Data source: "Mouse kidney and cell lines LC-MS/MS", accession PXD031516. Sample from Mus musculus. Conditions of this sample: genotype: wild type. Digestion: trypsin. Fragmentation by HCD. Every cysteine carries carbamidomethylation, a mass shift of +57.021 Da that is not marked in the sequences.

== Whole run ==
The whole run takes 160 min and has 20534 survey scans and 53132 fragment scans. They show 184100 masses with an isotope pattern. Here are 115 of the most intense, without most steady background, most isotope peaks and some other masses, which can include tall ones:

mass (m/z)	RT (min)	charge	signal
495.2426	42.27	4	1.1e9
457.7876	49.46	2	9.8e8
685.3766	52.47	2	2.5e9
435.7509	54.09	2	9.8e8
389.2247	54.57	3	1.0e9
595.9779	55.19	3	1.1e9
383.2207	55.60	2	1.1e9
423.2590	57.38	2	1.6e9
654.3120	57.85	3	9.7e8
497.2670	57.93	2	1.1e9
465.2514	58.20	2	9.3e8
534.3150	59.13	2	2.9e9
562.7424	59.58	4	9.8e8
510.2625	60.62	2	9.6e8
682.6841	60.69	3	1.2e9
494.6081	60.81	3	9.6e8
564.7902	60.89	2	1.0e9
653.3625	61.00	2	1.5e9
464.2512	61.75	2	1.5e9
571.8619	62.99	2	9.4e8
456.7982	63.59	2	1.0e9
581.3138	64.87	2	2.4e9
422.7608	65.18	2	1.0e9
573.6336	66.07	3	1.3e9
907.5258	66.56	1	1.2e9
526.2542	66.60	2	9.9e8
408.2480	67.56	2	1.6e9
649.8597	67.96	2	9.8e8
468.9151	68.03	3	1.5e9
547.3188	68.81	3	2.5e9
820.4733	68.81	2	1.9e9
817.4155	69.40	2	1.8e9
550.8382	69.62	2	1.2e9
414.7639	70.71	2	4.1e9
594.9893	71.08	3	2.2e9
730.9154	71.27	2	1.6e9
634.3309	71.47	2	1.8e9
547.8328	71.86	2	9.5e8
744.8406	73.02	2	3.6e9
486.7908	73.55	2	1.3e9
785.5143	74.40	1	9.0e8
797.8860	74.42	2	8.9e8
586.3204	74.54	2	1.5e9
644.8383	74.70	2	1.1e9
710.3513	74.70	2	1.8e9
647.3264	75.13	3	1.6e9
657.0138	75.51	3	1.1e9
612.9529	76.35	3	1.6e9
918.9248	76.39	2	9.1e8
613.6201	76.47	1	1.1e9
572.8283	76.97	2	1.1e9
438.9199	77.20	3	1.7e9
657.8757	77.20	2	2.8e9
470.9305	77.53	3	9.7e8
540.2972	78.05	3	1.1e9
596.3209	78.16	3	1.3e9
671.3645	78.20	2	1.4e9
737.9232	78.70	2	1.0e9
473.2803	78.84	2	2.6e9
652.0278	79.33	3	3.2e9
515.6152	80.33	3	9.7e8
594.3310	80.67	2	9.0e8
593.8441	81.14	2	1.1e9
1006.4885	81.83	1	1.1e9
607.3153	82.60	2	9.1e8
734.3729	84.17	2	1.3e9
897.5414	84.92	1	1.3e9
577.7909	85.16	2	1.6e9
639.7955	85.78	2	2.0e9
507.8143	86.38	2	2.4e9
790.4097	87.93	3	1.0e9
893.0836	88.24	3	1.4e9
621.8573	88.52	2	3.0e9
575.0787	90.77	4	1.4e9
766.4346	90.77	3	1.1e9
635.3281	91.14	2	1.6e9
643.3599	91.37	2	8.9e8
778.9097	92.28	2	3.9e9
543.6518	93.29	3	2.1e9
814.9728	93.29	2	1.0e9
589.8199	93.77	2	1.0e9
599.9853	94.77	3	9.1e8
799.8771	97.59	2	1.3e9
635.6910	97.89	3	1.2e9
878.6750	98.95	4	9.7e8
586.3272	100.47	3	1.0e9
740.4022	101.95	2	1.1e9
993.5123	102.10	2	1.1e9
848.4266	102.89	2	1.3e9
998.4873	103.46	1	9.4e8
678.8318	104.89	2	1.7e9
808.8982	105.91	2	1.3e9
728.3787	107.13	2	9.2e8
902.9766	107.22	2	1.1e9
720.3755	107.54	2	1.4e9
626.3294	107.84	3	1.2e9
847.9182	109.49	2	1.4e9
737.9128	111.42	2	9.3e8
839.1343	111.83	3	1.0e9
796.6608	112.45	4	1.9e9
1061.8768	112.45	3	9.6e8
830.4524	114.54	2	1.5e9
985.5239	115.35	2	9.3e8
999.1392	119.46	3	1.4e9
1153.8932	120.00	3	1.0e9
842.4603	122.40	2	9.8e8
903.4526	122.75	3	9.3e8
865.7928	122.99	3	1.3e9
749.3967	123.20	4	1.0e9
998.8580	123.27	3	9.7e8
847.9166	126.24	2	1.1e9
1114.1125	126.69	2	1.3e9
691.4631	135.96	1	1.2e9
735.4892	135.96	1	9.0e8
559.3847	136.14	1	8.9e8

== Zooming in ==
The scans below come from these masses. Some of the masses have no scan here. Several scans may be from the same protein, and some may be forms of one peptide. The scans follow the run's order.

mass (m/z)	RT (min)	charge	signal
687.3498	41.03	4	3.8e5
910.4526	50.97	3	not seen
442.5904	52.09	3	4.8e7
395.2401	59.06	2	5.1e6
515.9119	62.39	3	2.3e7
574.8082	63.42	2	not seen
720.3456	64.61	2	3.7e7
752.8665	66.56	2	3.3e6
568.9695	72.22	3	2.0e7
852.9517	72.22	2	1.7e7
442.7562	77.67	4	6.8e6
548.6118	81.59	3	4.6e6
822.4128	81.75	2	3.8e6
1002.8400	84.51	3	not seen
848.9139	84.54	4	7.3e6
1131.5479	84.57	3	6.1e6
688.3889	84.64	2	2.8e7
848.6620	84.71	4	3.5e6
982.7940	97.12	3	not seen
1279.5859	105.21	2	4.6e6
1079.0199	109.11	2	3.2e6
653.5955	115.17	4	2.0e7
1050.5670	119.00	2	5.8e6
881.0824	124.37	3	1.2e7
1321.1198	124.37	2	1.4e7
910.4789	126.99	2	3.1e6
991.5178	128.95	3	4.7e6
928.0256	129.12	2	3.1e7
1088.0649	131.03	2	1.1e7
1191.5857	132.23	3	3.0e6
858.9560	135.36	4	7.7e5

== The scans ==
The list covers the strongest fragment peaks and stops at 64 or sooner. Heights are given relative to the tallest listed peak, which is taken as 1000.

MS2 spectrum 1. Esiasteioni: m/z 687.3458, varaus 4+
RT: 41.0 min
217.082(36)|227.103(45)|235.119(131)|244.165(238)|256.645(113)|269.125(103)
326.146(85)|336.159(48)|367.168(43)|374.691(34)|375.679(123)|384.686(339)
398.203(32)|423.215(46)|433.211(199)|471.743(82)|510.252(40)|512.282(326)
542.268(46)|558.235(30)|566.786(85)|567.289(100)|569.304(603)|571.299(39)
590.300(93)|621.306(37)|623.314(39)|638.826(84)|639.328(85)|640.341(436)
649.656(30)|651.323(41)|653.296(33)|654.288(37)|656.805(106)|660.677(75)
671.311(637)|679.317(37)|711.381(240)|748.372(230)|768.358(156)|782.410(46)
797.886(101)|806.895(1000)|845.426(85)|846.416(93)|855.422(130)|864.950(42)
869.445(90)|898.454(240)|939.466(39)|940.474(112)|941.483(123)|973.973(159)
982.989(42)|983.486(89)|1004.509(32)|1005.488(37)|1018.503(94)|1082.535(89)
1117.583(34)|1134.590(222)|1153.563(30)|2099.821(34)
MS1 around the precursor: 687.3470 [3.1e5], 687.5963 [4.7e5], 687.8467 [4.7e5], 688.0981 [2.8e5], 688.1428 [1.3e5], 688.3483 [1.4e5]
Labelled peaks: 244.17 [y2 +PK] | 512.28 [y5 +PGN] | 256.65 [y5++] | 569.30 [y6 +G] | 640.34 [y7 +A] | 711.38 [y8 +A] | 782.41 [y9 +A] | 869.45 [y10 +S] | 1134.59 [y13 +PPA] | 941.48 [y20++] | 542.27 [b4] | 671.31 [b5 +E] | 336.16 [b5++] | 768.36 [b6 +P] | 384.69 [b6++] | 433.21 [b7++ +P] | 510.25 [b9++ +PG] | 806.90 [b14++] | 855.42 [b15++ +P] | 939.47 [b17++ +PA] | 982.99 [b18++ +S] | 1018.50 [b19++ +A] | 398.20 [y4-NH3] | 623.31 [y7-NH3] | 653.30 [b5-H2O] | 654.29 [b5-NH3] | 375.68 [b6-H2O++] | 797.89 [b14-H2O++] | 846.42 [b15-H2O++] | 973.97 [b18-H2O++] | 227.10 [EP internal] | 269.13 [PGN internal] | 326.15 [GPGN internal] | 983.49 [b18++ 13C]
Peptide call: QRQEEPPPGPQRPDPPASAAAGPGNPK
ID confidence: 0.99
Alternatives: none found

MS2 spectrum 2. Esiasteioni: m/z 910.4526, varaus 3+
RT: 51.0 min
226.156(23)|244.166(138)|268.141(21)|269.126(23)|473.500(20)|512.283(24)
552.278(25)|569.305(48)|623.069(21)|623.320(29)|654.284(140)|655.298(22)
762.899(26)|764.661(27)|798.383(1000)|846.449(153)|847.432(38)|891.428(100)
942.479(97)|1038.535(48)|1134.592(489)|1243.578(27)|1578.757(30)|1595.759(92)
Labelled peaks: 244.17 [y2 +PK] | 512.28 [y5 +PGN] | 569.31 [y6 +G] | 1134.59 [y13] | 1038.54 [y22++] | 268.14 [b2 +Q(-nh3)R] | 654.28 [b5 +QEE] | 1595.76 [b14] | 798.38 [b14++] | 226.16 [y2-H2O] | 552.28 [y6-NH3] | 623.32 [y7-NH3] | 269.13 [PGN internal]
Peptide call: Q(-nh3)RQEEPPPGPQRPDPPASAAAGPGNPK
ID confidence: 0.25
Alternatives: QRQ(-nh3)EEPPPGPQRPDPPASAAAGPGNPK (0.10)

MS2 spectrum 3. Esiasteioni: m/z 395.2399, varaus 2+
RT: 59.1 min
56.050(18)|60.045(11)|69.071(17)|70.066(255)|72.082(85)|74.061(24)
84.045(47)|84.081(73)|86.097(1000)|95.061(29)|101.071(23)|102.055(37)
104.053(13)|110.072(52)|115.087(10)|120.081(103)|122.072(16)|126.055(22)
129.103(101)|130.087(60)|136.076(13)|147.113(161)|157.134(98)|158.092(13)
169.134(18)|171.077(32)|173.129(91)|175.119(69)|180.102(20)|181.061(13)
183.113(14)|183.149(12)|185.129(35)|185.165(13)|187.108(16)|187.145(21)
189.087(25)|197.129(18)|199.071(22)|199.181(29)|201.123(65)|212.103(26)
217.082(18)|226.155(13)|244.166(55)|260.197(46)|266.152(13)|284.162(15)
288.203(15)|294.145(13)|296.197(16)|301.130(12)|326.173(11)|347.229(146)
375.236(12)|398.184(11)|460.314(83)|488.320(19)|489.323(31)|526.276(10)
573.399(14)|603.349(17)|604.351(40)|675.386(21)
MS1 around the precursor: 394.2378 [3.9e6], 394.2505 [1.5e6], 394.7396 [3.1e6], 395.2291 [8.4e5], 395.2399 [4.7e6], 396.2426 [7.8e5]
Labelled peaks: 147.11 [y1 +K] | 260.20 [y2 +L] | 347.23 [y3 +S] | 460.31 [y4 +I] | 573.40 [y5 +I] | 217.08 [b2 +ES] | 129.10 [y1-H2O] | 130.09 [y1-NH3] | 199.07 [b2-H2O] | 102.06 [a1] | 189.09 [a2] | 173.13 [SI-CO internal] | 183.11 [SI-H2O internal] | 201.12 [SI internal] | 60.05 [Imm-S] | 84.05 [Imm-E-H2O] | 84.08 [Imm-K-NH3] | 86.10 [Imm-L/I]
Peptide call: ESIISLK
ID confidence: 0.99
Alternatives: none found

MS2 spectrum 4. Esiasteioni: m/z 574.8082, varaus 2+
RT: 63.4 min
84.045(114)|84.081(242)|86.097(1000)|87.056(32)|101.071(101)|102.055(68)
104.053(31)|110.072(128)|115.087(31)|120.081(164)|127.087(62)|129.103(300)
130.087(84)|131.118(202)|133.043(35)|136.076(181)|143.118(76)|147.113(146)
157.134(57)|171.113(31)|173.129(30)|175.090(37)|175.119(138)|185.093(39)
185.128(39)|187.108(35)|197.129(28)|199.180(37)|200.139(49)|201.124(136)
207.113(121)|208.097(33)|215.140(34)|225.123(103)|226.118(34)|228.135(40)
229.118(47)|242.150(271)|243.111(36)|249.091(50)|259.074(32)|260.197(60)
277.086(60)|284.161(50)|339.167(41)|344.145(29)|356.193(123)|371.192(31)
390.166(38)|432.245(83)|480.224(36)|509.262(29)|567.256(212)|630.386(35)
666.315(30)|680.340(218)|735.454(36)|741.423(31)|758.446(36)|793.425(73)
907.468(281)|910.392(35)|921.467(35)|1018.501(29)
Labelled peaks: 175.12 [y1 +R] | 480.22 [y4 +SSM] | 567.26 [y5 +S] | 680.34 [y6 +I] | 793.43 [y7 +L] | 907.47 [y8 +N] | 242.15 [b2 +LQ] | 356.19 [b3 +N] | 1018.50 [y9-NH3] | 509.26 [y9-H2O++] | 225.12 [b2-NH3] | 339.17 [b3-NH3] | 173.13 [IS-CO internal] | 200.14 [NL-CO internal] | 201.12 [IS internal] | 228.14 [NL internal] | 243.11 [QN internal] | 84.05 [Imm-Q-NH3] | 86.10 [Imm-L/I] | 87.06 [Imm-N] | 101.07 [Imm-Q] | 104.05 [Imm-M]
Peptide call: LQNLISSSMR
ID confidence: 0.99
Alternatives: none found

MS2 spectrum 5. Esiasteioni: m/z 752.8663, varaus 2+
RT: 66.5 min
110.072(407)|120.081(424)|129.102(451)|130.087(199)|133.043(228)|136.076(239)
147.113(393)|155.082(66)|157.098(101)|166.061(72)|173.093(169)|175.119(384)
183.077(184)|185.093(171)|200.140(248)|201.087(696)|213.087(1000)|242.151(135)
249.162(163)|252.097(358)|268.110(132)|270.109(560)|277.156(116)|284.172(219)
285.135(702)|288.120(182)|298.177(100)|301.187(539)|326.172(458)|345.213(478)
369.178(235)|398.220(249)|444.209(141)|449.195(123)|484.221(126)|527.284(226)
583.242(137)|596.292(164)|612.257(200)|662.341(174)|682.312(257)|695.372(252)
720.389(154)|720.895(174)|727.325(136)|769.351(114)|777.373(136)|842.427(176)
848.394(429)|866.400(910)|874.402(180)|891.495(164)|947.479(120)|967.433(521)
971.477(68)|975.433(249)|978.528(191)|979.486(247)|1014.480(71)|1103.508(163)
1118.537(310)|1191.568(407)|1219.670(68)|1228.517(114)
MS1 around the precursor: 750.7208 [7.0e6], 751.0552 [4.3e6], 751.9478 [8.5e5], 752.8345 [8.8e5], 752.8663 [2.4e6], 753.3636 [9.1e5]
Labelled peaks: 147.11 [y1 +K] | 284.17 [y2 +H] | 682.31 [y6] | 769.35 [y7 +S] | 866.40 [y8 +P] | 979.49 [y9 +L] | 1191.57 [y11 +PD] | 596.29 [y11++] | 201.09 [b2 +EA] | 129.10 [y1-H2O] | 130.09 [y1-NH3] | 848.39 [y8-H2O] | 183.08 [b2-H2O] | 173.09 [a2] | 298.18 [LPS internal] | 326.17 [LPD internal] | 110.07 [Imm-H]
Peptide call: EALPDLPSPDADHK
ID confidence: 0.99
Alternatives: none found

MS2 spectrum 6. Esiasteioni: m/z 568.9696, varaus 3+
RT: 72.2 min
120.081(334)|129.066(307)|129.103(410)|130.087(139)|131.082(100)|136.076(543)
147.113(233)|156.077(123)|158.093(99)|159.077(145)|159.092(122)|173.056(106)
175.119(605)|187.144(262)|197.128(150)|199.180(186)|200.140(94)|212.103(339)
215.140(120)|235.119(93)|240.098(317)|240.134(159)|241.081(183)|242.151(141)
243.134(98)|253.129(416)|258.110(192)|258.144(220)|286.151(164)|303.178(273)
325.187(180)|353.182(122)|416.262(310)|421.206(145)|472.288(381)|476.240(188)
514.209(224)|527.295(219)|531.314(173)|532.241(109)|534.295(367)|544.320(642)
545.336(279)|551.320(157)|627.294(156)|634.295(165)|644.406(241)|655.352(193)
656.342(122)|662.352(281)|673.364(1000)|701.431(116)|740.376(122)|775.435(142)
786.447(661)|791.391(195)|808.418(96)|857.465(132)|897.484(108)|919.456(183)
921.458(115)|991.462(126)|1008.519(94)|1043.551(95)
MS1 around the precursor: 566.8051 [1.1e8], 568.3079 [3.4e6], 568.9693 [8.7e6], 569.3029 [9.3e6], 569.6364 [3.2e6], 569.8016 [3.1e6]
Labelled peaks: 175.12 [y1 +R] | 303.18 [y2 +Q] | 416.26 [y3 +L] | 544.32 [y4 +Q] | 673.36 [y5 +E] | 786.45 [y6 +L] | 1043.55 [y8 +EQ] | 258.14 [b2 +KE] | 421.21 [b3 +Y] | 534.30 [b4 +L] | 662.35 [b5 +Q] | 791.39 [b6 +E] | 919.46 [b7 +Q] | 158.09 [y1-NH3] | 286.15 [y2-NH3] | 527.30 [y4-NH3] | 655.35 [y5-H2O] | 656.34 [y5-NH3] | 897.48 [y7-NH3] | 240.13 [b2-H2O] | 215.14 [LE-CO internal] | 240.10 [QE-H2O internal] | 242.15 [LQ internal] | 243.13 [LE internal] | 258.11 [QE internal] | 136.08 [Imm-Y]
Peptide call: KEYLQEQLEQLQR
ID confidence: 0.99
Alternatives: none found

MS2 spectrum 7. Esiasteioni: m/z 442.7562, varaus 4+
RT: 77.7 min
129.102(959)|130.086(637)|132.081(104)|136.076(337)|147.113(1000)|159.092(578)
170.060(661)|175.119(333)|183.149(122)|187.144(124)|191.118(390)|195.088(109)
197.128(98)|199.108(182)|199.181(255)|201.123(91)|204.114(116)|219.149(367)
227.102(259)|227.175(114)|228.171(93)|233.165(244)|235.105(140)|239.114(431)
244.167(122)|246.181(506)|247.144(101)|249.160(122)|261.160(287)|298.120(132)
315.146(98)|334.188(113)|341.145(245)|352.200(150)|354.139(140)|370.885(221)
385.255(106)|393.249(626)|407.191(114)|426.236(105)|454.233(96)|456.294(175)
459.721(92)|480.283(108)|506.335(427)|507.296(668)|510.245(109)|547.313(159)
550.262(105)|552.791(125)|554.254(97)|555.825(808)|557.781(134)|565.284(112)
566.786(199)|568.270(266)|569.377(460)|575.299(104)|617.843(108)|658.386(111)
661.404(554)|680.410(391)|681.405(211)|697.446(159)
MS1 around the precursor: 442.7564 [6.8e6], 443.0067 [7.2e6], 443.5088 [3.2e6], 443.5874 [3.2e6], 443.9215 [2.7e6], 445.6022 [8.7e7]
Labelled peaks: 147.11 [y1 +K] | 246.18 [y2 +V] | 393.25 [y3 +F] | 197.13 [y3++] | 506.34 [y4 +L] | 480.28 [y8++] | 658.39 [y11++ +DLK] | 352.20 [b3 +LTH] | 568.27 [b5 +TD] | 575.30 [b10++] | 129.10 [y1-H2O] | 130.09 [y1-NH3] | 228.17 [y2-H2O] | 334.19 [b3-H2O] | 550.26 [b5-H2O] | 566.79 [b10-NH3++] | 187.14 [a2] | 341.15 [PEN internal] | 354.14 [HTD internal] | 454.23 [PENI internal]
Peptide call: LTHTDLKPENILFVK
ID confidence: 0.99
Alternatives: none found

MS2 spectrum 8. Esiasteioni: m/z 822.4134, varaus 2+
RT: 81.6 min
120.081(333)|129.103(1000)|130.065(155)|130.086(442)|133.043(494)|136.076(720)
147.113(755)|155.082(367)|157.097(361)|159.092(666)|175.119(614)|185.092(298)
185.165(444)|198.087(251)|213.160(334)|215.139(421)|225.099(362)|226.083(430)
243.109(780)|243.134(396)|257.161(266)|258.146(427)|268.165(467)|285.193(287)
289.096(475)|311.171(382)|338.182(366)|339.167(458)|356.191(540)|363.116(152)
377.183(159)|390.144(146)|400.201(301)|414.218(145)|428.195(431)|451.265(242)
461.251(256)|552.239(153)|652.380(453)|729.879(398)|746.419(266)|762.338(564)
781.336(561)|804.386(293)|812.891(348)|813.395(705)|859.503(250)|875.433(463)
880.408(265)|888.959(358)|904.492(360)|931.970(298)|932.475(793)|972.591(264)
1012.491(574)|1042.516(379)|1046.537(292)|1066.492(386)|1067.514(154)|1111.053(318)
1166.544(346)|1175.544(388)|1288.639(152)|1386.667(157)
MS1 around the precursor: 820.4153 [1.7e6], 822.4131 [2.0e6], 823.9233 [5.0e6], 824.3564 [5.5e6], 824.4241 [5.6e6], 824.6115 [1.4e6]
Labelled peaks: 147.11 [y1 +K] | 461.25 [y3 +WQ] | 762.34 [y6 +GED] | 875.43 [y7 +L] | 1012.49 [y8 +H] | 1175.54 [y9 +Y] | 1288.64 [y10 +L] | 243.11 [b2 +QN] | 356.19 [b3 +I] | 129.10 [y1-H2O] | 130.09 [y1-NH3] | 257.16 [y2-H2O] | 258.15 [y2-NH3] | 225.10 [b2-H2O] | 226.08 [b2-NH3] | 338.18 [b3-H2O] | 339.17 [b3-NH3] | 451.27 [b4-H2O] | 1166.54 [b10-NH3] | 813.40 [precursor-H2O++] | 136.08 [Imm-Y] | 159.09 [Imm-W]
Peptide call: QNILYHLGEDWQK
ID confidence: 0.99
Alternatives: none found

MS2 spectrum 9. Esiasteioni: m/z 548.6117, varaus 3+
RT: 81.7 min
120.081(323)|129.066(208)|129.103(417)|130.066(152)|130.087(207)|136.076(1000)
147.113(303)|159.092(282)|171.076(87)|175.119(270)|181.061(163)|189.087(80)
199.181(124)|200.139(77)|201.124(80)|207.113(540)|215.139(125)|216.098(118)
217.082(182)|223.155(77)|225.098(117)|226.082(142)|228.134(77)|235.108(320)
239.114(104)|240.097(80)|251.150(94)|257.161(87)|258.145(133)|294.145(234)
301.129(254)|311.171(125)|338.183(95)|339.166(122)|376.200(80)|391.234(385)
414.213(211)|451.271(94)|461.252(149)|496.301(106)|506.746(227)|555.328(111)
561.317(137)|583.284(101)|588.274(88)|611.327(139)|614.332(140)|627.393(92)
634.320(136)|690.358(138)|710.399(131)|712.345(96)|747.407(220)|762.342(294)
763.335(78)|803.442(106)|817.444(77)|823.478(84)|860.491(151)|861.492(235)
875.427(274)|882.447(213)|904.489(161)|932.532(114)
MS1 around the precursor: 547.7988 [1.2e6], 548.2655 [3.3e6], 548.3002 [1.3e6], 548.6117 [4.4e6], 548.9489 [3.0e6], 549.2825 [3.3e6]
The same neutral mass as scan 8, at another charge and at about the same time. The peaks in common include that scan's y1, y3, y6 and y7.
Labelled peaks: 147.11 [y1 +K] | 461.25 [y3 +WQ] | 762.34 [y6 +GED] | 875.43 [y7 +L] | 506.75 [y8++ +H] | 588.27 [y9++ +Y] | 129.10 [y1-H2O] | 130.09 [y1-NH3] | 257.16 [y2-H2O] | 258.15 [y2-NH3] | 225.10 [b2-H2O] | 226.08 [b2-NH3] | 338.18 [b3-H2O] | 339.17 [b3-NH3] | 451.27 [b4-H2O] | 614.33 [b5-H2O] | 376.20 [b6-H2O++] | 583.28 [b10-H2O++] | 414.21 [LYH internal] | 136.08 [Imm-Y] | 159.09 [Imm-W]
Peptide call: QNILYHLGEDWQK
ID confidence: 0.99
Alternatives: none found
Further peaks fit a co-eluting peptide: YAILNEPFK, charge 2, m/z 547.80; its peaks: 235.11 [b2] | 391.23 [y3] | 634.32 [y5] | 747.41 [y6] | 860.49 [y7]

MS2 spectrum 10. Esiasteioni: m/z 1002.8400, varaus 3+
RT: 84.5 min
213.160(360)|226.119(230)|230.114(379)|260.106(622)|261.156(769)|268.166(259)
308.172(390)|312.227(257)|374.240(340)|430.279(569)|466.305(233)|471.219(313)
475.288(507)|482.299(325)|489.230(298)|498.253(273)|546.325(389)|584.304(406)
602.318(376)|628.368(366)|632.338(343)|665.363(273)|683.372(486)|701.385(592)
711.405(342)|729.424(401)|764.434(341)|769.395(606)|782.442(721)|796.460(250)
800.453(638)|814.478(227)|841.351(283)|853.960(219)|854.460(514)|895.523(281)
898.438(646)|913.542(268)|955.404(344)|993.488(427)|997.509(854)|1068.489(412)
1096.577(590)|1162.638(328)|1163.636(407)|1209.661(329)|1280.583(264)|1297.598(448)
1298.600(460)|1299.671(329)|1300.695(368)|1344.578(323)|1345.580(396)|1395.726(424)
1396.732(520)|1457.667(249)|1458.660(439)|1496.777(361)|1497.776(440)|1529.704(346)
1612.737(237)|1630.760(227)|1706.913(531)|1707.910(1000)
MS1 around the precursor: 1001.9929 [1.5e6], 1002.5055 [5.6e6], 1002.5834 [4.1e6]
Labelled peaks: 430.28 [y4] | 632.34 [y6 +SD] | 769.40 [y7 +H] | 898.44 [y8 +E] | 997.51 [y9 +V] | 1096.58 [y10 +V] | 1209.66 [y11 +L] | 1395.73 [y13 +GE] | 1496.78 [y14 +T] | 1706.91 [y16 +PL] | 853.96 [y16++] | 308.17 [b3 +GHL] | 955.40 [b9] | 1068.49 [b10 +I] | 1297.60 [b12 +TQ] | 1280.58 [b12-NH3] | 312.23 [LVV internal] | 498.25 [PLTGE internal] | 854.46 [y16++ 13C] | 1298.60 [b12 13C] | 1396.73 [y13 13C] | 1497.78 [y14 13C] | 1707.91 [y16 13C]
Peptide call: GHLNSTNCAITQPLTGELVVEHSDAAIR at M+3
ID confidence: 0.90
Alternatives: none found

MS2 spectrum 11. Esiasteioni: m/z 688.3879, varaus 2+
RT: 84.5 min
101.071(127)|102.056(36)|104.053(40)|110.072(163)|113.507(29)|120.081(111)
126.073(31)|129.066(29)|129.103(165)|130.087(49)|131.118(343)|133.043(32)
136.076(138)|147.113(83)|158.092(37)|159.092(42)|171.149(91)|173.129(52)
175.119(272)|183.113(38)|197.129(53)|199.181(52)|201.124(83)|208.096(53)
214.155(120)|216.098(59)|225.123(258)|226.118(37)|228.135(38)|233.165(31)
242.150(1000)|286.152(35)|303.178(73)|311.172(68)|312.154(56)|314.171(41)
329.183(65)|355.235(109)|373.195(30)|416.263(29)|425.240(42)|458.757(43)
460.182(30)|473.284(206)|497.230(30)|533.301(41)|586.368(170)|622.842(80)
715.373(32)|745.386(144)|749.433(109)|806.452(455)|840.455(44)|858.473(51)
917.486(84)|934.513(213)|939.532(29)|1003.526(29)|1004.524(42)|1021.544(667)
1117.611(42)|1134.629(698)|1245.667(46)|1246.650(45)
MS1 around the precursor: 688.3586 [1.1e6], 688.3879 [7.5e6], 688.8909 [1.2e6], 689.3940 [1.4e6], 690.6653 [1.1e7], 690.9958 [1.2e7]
Labelled peaks: 175.12 [y1 +R] | 303.18 [y2 +Q] | 416.26 [y3 +L] | 473.28 [y4 +G] | 586.37 [y5 +L] | 749.43 [y6 +Y] | 806.45 [y7 +G] | 934.51 [y8 +Q] | 1021.54 [y9 +S] | 1134.63 [y10 +L] | 242.15 [b2 +IQ] | 355.24 [b3 +L] | 158.09 [y1-NH3] | 286.15 [y2-NH3] | 917.49 [y8-NH3] | 1003.53 [y9-H2O] | 1004.52 [y9-NH3] | 1117.61 [y10-NH3] | 1245.67 [y11-NH3] | 622.84 [y11-H2O++] | 225.12 [b2-NH3] | 425.24 [b4-NH3] | 214.16 [a2] | 173.13 [LS-CO internal] | 183.11 [LS-H2O internal] | 201.12 [LS internal] | 216.10 [SQ internal] | 311.17 [QLS-H2O internal] | 329.18 [QLS internal] | 101.07 [Imm-Q] | 136.08 [Imm-Y]
Peptide call: IQLSQGYLGLQR
ID confidence: 0.99
Alternatives: none found

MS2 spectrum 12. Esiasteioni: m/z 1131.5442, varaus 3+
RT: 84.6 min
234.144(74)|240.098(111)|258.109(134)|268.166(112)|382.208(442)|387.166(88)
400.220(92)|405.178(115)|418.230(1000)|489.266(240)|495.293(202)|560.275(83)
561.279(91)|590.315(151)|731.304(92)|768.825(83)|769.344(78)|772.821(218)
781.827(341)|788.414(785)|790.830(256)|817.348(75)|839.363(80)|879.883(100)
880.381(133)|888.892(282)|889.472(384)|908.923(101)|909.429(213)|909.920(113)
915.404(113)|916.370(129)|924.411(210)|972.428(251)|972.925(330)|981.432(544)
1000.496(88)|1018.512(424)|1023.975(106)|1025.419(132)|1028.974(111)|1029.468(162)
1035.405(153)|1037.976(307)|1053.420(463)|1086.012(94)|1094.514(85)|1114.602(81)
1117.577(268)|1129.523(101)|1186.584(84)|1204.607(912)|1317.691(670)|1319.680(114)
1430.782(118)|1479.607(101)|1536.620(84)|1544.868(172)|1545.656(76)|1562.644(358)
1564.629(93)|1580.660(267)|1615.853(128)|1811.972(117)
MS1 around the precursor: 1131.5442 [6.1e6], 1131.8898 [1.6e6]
Labelled peaks: 234.14 [y2 +SK] | 418.23 [y4 +PS] | 489.27 [y5 +A] | 590.32 [y6 +T] | 788.41 [y8 +PT] | 889.47 [y9 +T] | 1018.51 [y10 +E] | 1117.58 [y11 +V] | 1204.61 [y12 +S] | 1317.69 [y13 +I] | 1430.78 [y14 +I] | 1615.85 [y16 +AN] | 1811.97 [y18 +PV] | 258.11 [b2 +EQ] | 405.18 [b3 +F] | 916.37 [b7] | 1053.42 [b8 +H] | 1479.61 [b13] | 1580.66 [b14 +T] | 790.83 [b14++] | 839.36 [b15++ +P] | 888.89 [b16++ +V] | 924.41 [b17++ +A] | 981.43 [b18++ +N] | 1037.98 [b19++ +I] | 1094.51 [b20++ +I] | 400.22 [y4-H2O] | 1000.50 [y10-H2O] | 1186.58 [y12-H2O] | 240.10 [b2-H2O] | 387.17 [b3-H2O] | 1035.41 [b8-H2O] | 731.30 [b13-H2O++] | 1562.64 [b14-H2O] | 781.83 [b14-H2O++] | 879.88 [b16-H2O++] | 880.38 [b16-NH3++] | 915.40 [b17-H2O++] | 972.43 [b18-H2O++] | 972.93 [b18-NH3++] | 1028.97 [b19-H2O++] | 1029.47 [b19-NH3++] | 1086.01 [b20-NH3++] | 1129.52 [b21-NH3++] | 268.17 [PVA internal] | 382.21 [PVAN internal] | 495.29 [PVANI internal]
Peptide call: EQFMENHHPGNSATPVANIISVETPTTAPSSK at M+1
ID confidence: 0.99
Alternatives: none found

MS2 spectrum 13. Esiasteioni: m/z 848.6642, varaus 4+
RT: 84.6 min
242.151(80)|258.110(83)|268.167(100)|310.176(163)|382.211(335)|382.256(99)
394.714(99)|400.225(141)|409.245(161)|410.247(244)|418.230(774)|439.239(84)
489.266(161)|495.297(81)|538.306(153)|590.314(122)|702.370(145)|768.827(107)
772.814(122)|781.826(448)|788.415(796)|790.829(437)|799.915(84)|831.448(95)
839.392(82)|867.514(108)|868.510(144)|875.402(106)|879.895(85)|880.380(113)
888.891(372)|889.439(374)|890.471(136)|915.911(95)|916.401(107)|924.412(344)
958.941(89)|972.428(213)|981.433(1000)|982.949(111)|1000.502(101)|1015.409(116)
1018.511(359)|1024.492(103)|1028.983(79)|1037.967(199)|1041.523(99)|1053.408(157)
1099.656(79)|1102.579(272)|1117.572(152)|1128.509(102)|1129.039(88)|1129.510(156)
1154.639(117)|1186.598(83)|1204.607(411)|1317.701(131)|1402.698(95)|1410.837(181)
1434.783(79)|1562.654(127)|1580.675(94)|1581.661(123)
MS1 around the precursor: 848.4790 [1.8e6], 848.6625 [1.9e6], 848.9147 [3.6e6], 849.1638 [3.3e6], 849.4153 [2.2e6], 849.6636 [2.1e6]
Labelled peaks: 418.23 [y4] | 489.27 [y5 +A] | 590.31 [y6 +T] | 788.42 [y8 +PT] | 394.71 [y8++] | 1018.51 [y10 +ET] | 1117.57 [y11 +V] | 1204.61 [y12 +S] | 1317.70 [y13 +I] | 258.11 [b2 +EQ] | 1053.41 [b8] | 1580.68 [b14] | 790.83 [b14++] | 888.89 [b16++ +PV] | 924.41 [b17++ +A] | 981.43 [b18++ +N] | 1037.97 [b19++ +I] | 1024.49 [b29+++] | 400.23 [y4-H2O] | 1000.50 [y10-H2O] | 1186.60 [y12-H2O] | 799.92 [y16-NH3++] | 1562.65 [b14-H2O] | 781.83 [b14-H2O++] | 879.90 [b16-H2O++] | 880.38 [b16-NH3++] | 915.91 [b17-NH3++] | 972.43 [b18-H2O++] | 1028.98 [b19-H2O++] | 1129.04 [b21-H2O++] | 1129.51 [b21-NH3++] | 268.17 [PVA internal] | 382.21 [PVAN internal]
Peptide call: EQFMENHHPGNSATPVANIISVETPTTAPSSK
ID confidence: 0.90
Alternatives: none found

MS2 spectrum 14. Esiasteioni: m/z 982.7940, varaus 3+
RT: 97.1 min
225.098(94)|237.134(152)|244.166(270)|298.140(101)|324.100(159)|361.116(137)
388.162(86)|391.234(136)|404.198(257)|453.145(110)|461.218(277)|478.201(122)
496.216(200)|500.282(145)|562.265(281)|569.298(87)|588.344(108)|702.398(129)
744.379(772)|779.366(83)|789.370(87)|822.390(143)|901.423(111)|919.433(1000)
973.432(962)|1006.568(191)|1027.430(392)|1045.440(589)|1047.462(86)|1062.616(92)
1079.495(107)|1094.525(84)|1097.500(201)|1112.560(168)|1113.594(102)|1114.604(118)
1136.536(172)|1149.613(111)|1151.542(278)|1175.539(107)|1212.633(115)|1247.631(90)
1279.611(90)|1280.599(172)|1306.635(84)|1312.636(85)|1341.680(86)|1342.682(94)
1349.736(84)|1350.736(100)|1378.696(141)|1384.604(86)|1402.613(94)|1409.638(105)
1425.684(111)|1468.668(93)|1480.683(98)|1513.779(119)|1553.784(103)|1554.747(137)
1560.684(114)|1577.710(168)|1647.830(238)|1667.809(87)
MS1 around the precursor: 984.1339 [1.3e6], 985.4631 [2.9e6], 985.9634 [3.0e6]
Labelled peaks: 744.38 [y6] | 1175.54 [y10] | 1425.68 [y12 +HL] | 1554.75 [y13 +E] | 1667.81 [y14 +L] | 1112.56 [y19++] | 1247.63 [y22++ +AAQ] | 324.10 [b2 +YC] | 453.15 [b3 +E]
Peptide call: YCEAAQSEIQVLEHLNTTDPHSTFR
ID confidence: 0.90
Alternatives: none found
Further peaks fit a co-eluting peptide: WNSPAEEGLSDCEVFPK, charge 2, m/z 982.94; its peaks: 244.17 [y2] | 388.16 [b3] | 391.23 [y3] | 1094.53 [y9] | 1151.54 [y10] | 1577.71 [y14]

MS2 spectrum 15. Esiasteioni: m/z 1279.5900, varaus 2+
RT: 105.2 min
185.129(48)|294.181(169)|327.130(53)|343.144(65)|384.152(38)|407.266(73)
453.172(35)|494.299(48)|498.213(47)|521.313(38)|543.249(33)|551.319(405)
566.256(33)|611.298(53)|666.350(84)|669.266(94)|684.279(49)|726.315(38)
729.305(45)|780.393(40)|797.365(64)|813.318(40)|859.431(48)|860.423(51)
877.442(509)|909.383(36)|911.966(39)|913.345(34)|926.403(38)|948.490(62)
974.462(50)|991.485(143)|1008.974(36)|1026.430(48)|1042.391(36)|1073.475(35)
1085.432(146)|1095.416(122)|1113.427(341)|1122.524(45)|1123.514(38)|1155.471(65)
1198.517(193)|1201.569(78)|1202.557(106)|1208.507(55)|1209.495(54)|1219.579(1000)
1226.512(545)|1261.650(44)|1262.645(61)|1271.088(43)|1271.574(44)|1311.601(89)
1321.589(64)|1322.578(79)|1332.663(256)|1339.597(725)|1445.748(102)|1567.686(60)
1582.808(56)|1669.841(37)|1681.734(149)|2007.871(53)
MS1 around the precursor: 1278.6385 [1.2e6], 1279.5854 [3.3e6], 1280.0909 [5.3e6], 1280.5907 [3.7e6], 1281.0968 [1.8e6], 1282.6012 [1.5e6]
Labelled peaks: 294.18 [y2 +FK] | 407.27 [y3 +L] | 494.30 [y4 +S] | 551.32 [y5 +G] | 666.35 [y6 +D] | 780.39 [y7 +N] | 877.44 [y8 +P] | 991.49 [y9 +N] | 1122.52 [y10 +M] | 1219.58 [y11 +P] | 1332.66 [y12 +L] | 1445.75 [y13 +L] | 1582.81 [y14 +H] | 1669.84 [y15 +S] | 185.13 [b2 +AL] | 729.31 [b7] | 1113.43 [b10 +CSH] | 1226.51 [b11 +L] | 1339.60 [b12 +L] | 1567.69 [b14 +PM] | 1681.73 [b15 +N] | 2007.87 [b18 +PND] | 859.43 [y8-H2O] | 860.42 [y8-NH3] | 974.46 [y9-NH3] | 1201.57 [y11-H2O] | 1202.56 [y11-NH3] | 1095.42 [b10-H2O] | 1208.51 [b11-H2O] | 1209.50 [b11-NH3] | 1321.59 [b12-H2O] | 1322.58 [b12-NH3] | 1085.43 [a10] | 1198.52 [a11] | 1311.60 [a12] | 327.13 [PND internal] | 343.14 [PMN internal] | 384.15 [PNDG internal] | 498.21 [CSHL internal] | 669.27 [PMNPND internal]
Peptide call: ALENDADCSHLLPMNPNDGSLFK
ID confidence: 0.99
Alternatives: none found

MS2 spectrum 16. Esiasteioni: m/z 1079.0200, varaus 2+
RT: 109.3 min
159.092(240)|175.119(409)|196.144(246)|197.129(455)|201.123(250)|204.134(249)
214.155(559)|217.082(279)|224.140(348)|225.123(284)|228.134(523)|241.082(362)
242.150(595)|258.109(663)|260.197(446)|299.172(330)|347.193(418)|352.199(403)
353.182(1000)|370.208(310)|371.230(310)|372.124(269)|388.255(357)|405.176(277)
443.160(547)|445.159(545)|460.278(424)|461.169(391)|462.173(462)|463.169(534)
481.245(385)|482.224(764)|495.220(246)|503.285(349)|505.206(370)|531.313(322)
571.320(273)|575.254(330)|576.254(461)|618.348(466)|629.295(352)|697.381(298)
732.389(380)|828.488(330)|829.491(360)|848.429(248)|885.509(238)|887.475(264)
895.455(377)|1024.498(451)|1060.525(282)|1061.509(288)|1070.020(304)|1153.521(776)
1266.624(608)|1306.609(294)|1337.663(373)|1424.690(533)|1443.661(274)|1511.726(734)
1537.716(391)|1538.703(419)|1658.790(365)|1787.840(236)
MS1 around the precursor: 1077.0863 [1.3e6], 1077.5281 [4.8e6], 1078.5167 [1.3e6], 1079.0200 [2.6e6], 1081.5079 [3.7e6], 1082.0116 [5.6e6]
Labelled peaks: 347.19 [y3 +AEK] | 460.28 [y4 +L] | 531.31 [y5 +A] | 618.35 [y6 +S] | 732.39 [y7 +N] | 895.46 [y8 +Y] | 1024.50 [y9 +E] | 1266.62 [y11 +IE] | 1337.66 [y12 +A] | 1424.69 [y13 +S] | 1511.73 [y14 +S] | 1658.79 [y15 +F] | 1787.84 [y16 +E] | 242.15 [b2 +QL] | 370.21 [b3 +Q] | 224.14 [b2-H2O] | 225.12 [b2-NH3] | 352.20 [b3-H2O] | 353.18 [b3-NH3] | 481.25 [b4-H2O] | 482.22 [b4-NH3] | 629.30 [b5-NH3] | 214.16 [a2] | 1070.02 [precursor-H2O++] | 258.11 [QE internal] | 405.18 [QEF internal]
Peptide call: QLQEFSSAIEEYNSALAEK
ID confidence: 0.99
Alternatives: none found

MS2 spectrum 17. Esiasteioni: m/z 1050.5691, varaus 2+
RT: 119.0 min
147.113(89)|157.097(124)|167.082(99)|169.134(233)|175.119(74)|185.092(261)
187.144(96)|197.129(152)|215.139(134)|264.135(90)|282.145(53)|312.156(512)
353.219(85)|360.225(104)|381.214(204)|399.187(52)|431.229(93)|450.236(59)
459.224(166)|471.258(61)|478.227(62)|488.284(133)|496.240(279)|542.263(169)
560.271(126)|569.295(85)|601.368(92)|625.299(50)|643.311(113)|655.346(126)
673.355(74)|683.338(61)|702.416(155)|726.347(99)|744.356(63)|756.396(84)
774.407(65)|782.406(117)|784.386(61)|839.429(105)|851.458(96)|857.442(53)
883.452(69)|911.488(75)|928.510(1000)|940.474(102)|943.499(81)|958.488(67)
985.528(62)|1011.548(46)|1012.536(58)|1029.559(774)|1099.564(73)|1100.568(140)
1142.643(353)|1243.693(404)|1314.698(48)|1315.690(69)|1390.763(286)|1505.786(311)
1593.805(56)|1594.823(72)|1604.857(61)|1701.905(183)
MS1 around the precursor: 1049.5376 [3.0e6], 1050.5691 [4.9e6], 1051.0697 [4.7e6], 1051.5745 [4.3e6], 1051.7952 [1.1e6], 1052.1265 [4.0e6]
Labelled peaks: 147.11 [y1 +K] | 360.23 [y3 +NV] | 488.28 [y4 +Q] | 601.37 [y5 +L] | 702.42 [y6 +T] | 928.51 [y8 +PE] | 1029.56 [y9 +T] | 1142.64 [y10 +I] | 1243.69 [y11 +T] | 1390.76 [y12 +F] | 1505.79 [y13 +D] | 1604.86 [y14 +V] | 1701.91 [y15 +P] | 851.46 [y15++] | 943.50 [y17++ +PS] | 215.14 [b2 +LT] | 857.44 [b8] | 958.49 [b9 +T] | 471.26 [y4-NH3] | 911.49 [y8-NH3] | 1011.55 [y9-H2O] | 1012.54 [y9-NH3] | 197.13 [b2-H2O] | 381.21 [b4-H2O] | 839.43 [b8-H2O] | 940.47 [b9-H2O] | 187.14 [a2] | 157.10 [PS-CO internal] | 167.08 [PS-H2O internal] | 185.09 [PS internal] | 264.14 [PSP-H2O internal] | 282.15 [PSP internal] | 312.16 [PVD internal] | 399.19 [SPVD internal] | 459.22 [PVDF internal] | 496.24 [PSPVD internal] | 560.27 [PVDFT internal] | 569.30 [PETLQ internal] | 643.31 [PSPVDF internal] | 673.36 [PVDFTI internal] | 683.34 [PETLQN internal]
Peptide call: LTPSPVDFTITPETLQNVK
ID confidence: 0.99
Alternatives: none found

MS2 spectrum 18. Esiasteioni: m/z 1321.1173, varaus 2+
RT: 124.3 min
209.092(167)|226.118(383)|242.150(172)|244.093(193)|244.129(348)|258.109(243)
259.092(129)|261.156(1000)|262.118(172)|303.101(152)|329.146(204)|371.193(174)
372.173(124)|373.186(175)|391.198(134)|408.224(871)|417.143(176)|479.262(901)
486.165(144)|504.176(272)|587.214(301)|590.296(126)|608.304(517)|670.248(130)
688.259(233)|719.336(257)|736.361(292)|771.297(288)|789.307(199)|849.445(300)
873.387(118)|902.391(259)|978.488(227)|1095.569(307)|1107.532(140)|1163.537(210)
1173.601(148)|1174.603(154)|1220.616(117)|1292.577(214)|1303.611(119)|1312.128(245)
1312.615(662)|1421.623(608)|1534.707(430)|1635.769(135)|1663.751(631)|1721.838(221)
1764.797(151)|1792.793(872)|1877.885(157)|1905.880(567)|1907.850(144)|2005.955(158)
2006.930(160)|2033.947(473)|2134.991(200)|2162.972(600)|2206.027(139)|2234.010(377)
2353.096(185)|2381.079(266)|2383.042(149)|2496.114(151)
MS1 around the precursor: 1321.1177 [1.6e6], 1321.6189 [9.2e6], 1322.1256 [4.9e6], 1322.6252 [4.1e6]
Labelled peaks: 261.16 [y2 +NK] | 408.22 [y3 +F] | 479.26 [y4 +A] | 608.30 [y5 +E] | 736.36 [y6 +Q] | 849.45 [y7 +L] | 978.49 [y8 +E] | 1107.53 [y9 +E] | 1220.62 [y10 +L] | 1721.84 [y14] | 303.10 [b2 +(ac)-ME] | 417.14 [b3 +N] | 504.18 [b4 +S] | 1163.54 [b10] | 1292.58 [b11 +E] | 1421.62 [b12 +E] | 1534.71 [b13 +L] | 1663.75 [b14 +E] | 1792.79 [b15 +E] | 1905.88 [b16 +L] | 2033.95 [b17 +Q] | 2162.97 [b18 +E] | 2234.01 [b19 +A] | 2381.08 [b20 +F] | 244.13 [y2-NH3] | 391.20 [y3-NH3] | 590.30 [y5-H2O] | 719.34 [y6-NH3] | 486.17 [b4-H2O] | 587.21 [b5-H2O] | 688.26 [b6-H2O] | 789.31 [b7-H2O] | 902.39 [b8-H2O] | 1764.80 [a15] | 1877.89 [a16] | 2134.99 [a18] | 2206.03 [a19] | 2353.10 [a20] | 1312.62 [precursor-NH3++] | 242.15 [LQ internal] | 244.09 [EN internal] | 258.11 [QE internal] | 259.09 [EE internal] | 262.12 [FN internal] | 329.15 [QEA internal] | 371.19 [ELQ internal]
Peptide call: (ac)-MENSTTTISREELEELQEAFNK
ID confidence: 0.99
Alternatives: none found

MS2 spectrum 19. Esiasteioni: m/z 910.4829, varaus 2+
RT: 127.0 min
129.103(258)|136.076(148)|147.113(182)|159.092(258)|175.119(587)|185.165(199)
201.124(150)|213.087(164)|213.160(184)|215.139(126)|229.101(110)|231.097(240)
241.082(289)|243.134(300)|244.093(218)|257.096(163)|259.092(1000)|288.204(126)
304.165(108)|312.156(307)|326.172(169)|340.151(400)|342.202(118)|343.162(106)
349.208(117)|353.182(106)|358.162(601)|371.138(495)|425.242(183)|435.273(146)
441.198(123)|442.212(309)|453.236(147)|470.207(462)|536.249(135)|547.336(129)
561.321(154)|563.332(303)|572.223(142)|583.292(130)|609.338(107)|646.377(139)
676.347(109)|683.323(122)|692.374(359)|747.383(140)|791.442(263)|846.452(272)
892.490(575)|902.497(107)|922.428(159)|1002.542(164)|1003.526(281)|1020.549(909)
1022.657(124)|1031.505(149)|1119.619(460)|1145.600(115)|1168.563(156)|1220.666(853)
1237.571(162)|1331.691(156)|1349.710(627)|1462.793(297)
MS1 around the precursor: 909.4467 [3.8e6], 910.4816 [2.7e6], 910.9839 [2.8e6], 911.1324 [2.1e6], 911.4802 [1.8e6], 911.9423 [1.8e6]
Labelled peaks: 175.12 [y1 +R] | 288.20 [y2 +L] | 435.27 [y3 +F] | 563.33 [y4 +Q] | 692.37 [y5 +E] | 791.44 [y6 +V] | 892.49 [y7 +T] | 1020.55 [y8 +Q] | 1119.62 [y9 +V] | 1220.67 [y10 +T] | 1349.71 [y11 +E] | 1462.79 [y12 +L] | 259.09 [b2 +EE] | 358.16 [b3 +V] | 1002.54 [y8-H2O] | 1003.53 [y8-NH3] | 1331.69 [y11-H2O] | 241.08 [b2-H2O] | 340.15 [b3-H2O] | 453.24 [b4-H2O] | 683.32 [b6-H2O] | 231.10 [a2] | 185.17 [VL-CO internal] | 201.12 [TV internal] | 213.16 [VL internal] | 215.14 [LE-CO internal] | 243.13 [LE internal] | 342.20 [EVL internal]
Peptide call: EEVLETVQTVEQFLR
ID confidence: 0.90
Alternatives: none found

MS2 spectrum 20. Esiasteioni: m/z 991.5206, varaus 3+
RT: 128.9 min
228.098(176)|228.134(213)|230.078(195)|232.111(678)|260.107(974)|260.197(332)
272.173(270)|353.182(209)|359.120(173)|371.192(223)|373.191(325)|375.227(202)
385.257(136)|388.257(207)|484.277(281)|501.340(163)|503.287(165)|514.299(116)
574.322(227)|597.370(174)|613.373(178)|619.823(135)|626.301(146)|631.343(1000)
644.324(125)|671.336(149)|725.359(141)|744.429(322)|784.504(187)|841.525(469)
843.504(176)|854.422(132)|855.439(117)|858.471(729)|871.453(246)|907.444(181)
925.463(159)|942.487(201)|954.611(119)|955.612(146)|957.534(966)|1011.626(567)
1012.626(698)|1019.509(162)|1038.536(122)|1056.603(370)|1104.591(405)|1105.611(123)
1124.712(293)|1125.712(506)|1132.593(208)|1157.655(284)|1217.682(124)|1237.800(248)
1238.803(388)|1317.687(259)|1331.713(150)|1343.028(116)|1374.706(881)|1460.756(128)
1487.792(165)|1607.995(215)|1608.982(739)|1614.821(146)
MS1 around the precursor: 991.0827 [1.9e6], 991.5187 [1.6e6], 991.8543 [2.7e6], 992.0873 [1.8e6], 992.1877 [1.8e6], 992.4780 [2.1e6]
Labelled peaks: 260.20 [y2 +LK] | 375.23 [y3 +D] | 503.29 [y4 +Q] | 574.32 [y5 +A] | 631.34 [y6 +G] | 744.43 [y7 +I] | 858.47 [y8 +N] | 957.53 [y9 +V] | 1056.60 [y10 +V] | 1157.66 [y11 +T] | 1317.69 [y12 +C] | 1374.71 [y13 +G] | 1487.79 [y14 +I] | 644.32 [b6] | 871.45 [b8 +NL] | 942.49 [b9 +A] | 854.42 [b8-NH3] | 925.46 [b9-NH3]
Peptide call: TVSENLNLALNSASAIGCTVVNIGAQDLK
ID confidence: 0.99
Alternatives: none found

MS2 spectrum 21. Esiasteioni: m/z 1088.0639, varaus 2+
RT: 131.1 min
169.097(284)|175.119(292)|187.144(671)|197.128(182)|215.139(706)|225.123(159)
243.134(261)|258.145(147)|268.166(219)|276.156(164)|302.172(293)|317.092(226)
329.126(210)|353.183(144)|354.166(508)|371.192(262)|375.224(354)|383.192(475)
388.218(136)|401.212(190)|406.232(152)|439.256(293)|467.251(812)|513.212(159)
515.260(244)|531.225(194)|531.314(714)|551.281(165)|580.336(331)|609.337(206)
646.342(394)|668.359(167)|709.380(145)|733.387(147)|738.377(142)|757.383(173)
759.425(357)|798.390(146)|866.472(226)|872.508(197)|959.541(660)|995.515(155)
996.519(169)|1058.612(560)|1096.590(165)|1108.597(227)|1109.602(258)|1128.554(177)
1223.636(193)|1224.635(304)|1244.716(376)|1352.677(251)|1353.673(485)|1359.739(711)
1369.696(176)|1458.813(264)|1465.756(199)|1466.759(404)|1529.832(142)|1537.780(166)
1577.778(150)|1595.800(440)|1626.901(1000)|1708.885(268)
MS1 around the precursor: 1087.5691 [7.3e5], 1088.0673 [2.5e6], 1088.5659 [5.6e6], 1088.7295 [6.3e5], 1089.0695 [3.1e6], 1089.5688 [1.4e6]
Labelled peaks: 276.16 [y2 +EK] | 375.22 [y3 +V] | 531.31 [y5 +GV] | 646.34 [y6 +D] | 759.43 [y7 +L] | 872.51 [y8 +L] | 959.54 [y9 +S] | 1058.61 [y10 +V] | 1244.72 [y12 +SV] | 1359.74 [y13 +D] | 1458.81 [y14 +V] | 1529.83 [y15 +A] | 1626.90 [y16 +P] | 215.14 [b2 +TL] | 302.17 [b3 +S] | 258.15 [y2-H2O] | 197.13 [b2-H2O] | 371.19 [b4-H2O] | 531.23 [b5-H2O] | 798.39 [b8-H2O] | 187.14 [a2] | 169.10 [PA internal] | 268.17 [PAV internal] | 329.13 [CPA internal] | 383.19 [PAVD internal]
Peptide call: TLSSCPAVDSVVSLLDGVVEK
ID confidence: 0.99
Alternatives: none found

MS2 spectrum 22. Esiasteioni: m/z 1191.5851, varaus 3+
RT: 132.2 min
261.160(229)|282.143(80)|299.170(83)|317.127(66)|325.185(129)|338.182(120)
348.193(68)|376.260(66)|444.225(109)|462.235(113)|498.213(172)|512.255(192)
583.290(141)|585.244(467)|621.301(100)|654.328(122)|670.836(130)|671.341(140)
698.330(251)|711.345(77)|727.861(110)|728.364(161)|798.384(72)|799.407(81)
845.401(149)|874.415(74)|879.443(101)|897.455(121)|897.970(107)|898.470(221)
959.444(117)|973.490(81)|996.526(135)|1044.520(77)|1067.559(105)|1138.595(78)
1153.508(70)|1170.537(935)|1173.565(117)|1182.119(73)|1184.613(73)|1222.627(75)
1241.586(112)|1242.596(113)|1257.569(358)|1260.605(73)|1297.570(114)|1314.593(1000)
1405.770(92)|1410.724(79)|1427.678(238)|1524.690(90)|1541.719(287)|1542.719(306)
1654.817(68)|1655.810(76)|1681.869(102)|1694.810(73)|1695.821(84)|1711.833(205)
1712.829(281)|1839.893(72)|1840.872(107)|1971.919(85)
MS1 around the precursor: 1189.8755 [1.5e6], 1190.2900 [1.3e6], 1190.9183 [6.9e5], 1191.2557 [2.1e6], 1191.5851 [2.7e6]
Labelled peaks: 338.18 [y2 +YR] | 498.21 [y3 +C] | 585.24 [y4 +S] | 698.33 [y5 +L] | 845.40 [y6 +F] | 959.44 [y7 +N] | 1170.54 [y9 +PN] | 1257.57 [y10 +S] | 1314.59 [y11 +G] | 1427.68 [y12 +L] | 1541.72 [y13 +N] | 1654.82 [y14 +L] | 1711.83 [y15 +G] | 1839.89 [y16 +Q] | 261.16 [b2 +FI] | 348.19 [b3 +S] | 462.24 [b4 +N] | 874.42 [b8] | 973.49 [b9 +V] | 1044.52 [b10 +A] | 1153.51 [y9-NH3] | 1297.57 [y11-NH3] | 1524.69 [y13-NH3] | 1694.81 [y15-NH3] | 444.23 [b4-H2O] | 1241.59 [b13-H2O] | 1242.60 [b13-NH3] | 282.14 [PPS internal] | 299.17 [QGL internal] | 317.13 [MQG internal] | 512.26 [PPSMV internal] | 583.29 [PPSMVA internal] | 1542.72 [y13 13C] | 1655.81 [y14 13C] | 1695.82 [y15-NH3 13C] | 1712.83 [y15 13C]
Peptide call: FISNPPSMVAAGSVVAAMQGLNLGSPNNFLSCYR at M+3
ID confidence: 0.80
Alternatives: FISNPPSMVAAGSVVAAMQ(deam)GLNLGSPNNFLSCYR at M+2 (0.15)

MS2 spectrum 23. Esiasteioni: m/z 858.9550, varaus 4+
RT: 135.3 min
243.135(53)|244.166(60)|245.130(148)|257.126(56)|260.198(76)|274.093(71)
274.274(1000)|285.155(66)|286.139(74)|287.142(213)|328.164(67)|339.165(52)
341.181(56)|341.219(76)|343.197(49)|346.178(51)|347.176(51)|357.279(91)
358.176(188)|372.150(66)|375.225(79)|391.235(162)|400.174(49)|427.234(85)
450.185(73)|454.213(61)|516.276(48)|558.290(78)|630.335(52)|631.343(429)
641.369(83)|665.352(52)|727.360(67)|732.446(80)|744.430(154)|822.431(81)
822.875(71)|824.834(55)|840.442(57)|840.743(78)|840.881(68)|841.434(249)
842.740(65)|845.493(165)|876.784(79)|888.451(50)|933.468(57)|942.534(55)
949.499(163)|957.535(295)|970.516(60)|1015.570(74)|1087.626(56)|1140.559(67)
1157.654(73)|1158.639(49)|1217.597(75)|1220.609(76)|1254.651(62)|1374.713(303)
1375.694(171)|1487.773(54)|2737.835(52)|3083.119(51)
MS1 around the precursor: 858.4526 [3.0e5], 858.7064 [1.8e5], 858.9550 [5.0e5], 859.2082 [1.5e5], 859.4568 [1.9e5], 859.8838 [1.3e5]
Labelled peaks: 260.20 [y2 +LK] | 375.23 [y3 +D] | 631.34 [y6 +GAQ] | 744.43 [y7 +I] | 957.54 [y9 +VN] | 1157.65 [y11 +TV] | 1374.71 [y13 +GC] | 841.43 [y8-NH3] | 641.37 [b6-H2O] | 257.13 [GAQ internal] | 285.16 [NIG internal] | 328.16 [TPF-H2O internal] | 341.22 [LNL internal] | 343.20 [ASAI internal] | 346.18 [TPF internal] | 372.15 [GAQD internal]
Peptide call: LTPFTVSENLNLALNSASAIGCTVVNIGAQDLK at M+2
ID confidence: 0.80
Alternatives: none found

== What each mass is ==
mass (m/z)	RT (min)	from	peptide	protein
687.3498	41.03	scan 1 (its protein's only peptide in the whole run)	QRQEEPPPGPQRPDPPASAAAGPGNPK	Trir (rests on one peptide)
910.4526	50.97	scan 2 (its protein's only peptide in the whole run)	Q(-nh3)RQEEPPPGPQRPDPPASAAAGPGNPK (only a guess)	Trir, if the peptide is right (rests on one peptide)
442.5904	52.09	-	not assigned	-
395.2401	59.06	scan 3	ESIISLK	Exoc3
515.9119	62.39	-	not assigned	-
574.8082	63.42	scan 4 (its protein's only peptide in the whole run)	LQNLISSSMR	Polr1e (rests on one peptide)
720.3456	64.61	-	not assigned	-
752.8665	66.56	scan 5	EALPDLPSPDADHK	Zw10
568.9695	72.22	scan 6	KEYLQEQLEQLQR	Ikbkg
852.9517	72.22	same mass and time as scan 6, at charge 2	KEYLQEQLEQLQR	Ikbkg
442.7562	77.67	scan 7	LTHTDLKPENILFVK	Clk1 (or a close relative)
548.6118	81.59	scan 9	QNILYHLGEDWQK	Zw10
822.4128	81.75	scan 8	QNILYHLGEDWQK	Zw10
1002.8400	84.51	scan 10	GHLNSTNCAITQPLTGELVVEHSDAAIR at M+3	Vps26c
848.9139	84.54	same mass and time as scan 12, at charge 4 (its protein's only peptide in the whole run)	EQFMENHHPGNSATPVANIISVETPTTAPSSK at M+1	Rwdd4 (rests on one peptide)
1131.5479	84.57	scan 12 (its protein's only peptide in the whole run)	EQFMENHHPGNSATPVANIISVETPTTAPSSK at M+1	Rwdd4 (rests on one peptide)
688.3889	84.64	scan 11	IQLSQGYLGLQR	Oasl1
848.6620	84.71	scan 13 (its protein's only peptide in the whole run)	EQFMENHHPGNSATPVANIISVETPTTAPSSK	Rwdd4 (rests on one peptide)
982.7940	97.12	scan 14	YCEAAQSEIQVLEHLNTTDPHSTFR	Clk1
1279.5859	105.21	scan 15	ALENDADCSHLLPMNPNDGSLFK	Pls1
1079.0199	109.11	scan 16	QLQEFSSAIEEYNSALAEK	Zw10
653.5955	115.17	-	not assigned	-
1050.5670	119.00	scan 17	LTPSPVDFTITPETLQNVK	Vps26c
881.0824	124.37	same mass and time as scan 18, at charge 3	(ac)-MENSTTTISREELEELQEAFNK	Pls1
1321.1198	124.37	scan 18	(ac)-MENSTTTISREELEELQEAFNK	Pls1
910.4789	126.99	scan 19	EEVLETVQTVEQFLR	Oasl1
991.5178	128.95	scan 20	TVSENLNLALNSASAIGCTVVNIGAQDLK	Pls1
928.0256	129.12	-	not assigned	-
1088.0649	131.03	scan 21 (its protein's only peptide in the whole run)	TLSSCPAVDSVVSLLDGVVEK	Maea (rests on one peptide)
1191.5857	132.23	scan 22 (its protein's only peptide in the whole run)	FISNPPSMVAAGSVVAAMQGLNLGSPNNFLSCYR at M+3 (uncertain)	Ccnd1 (rests on one peptide)
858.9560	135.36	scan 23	LTPFTVSENLNLALNSASAIGCTVVNIGAQDLK at M+2 (uncertain)	Pls1, if the peptide is right

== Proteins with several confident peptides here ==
- Scans 5, 8, 9 and 16: 3 peptides of Centromere/kinetochore protein zw10 homolog (Zw10, O54692). These scans cover residues 111-129, 171-183 and 431-444 of its 779 residues.
- Scans 7 and 14: 2 peptides of Dual specificity protein kinase CLK1 (Clk1, P22518). These scans cover residues 198-222 and 283-297 of its 483 residues. 1 of the peptides could also come from a close relative.
- Scans 10 and 17: 2 peptides of Vacuolar protein sorting-associated protein 26C (Vps26c, O35075). These scans cover residues 150-168 and 180-207 of its 297 residues.
- Scans 11 and 19: 2 peptides of 2'-5'-oligoadenylate synthase-like protein 1 (Oasl1, Q8VI94). These scans cover residues 31-45 and 379-390 of its 511 residues.
- Scans 15, 18 and 20: 3 peptides of Plastin-1 (Pls1, Q3V0K9). These scans cover residues 1-22, 135-157 and 191-219 of its 630 residues. Scan 23 may belong here too.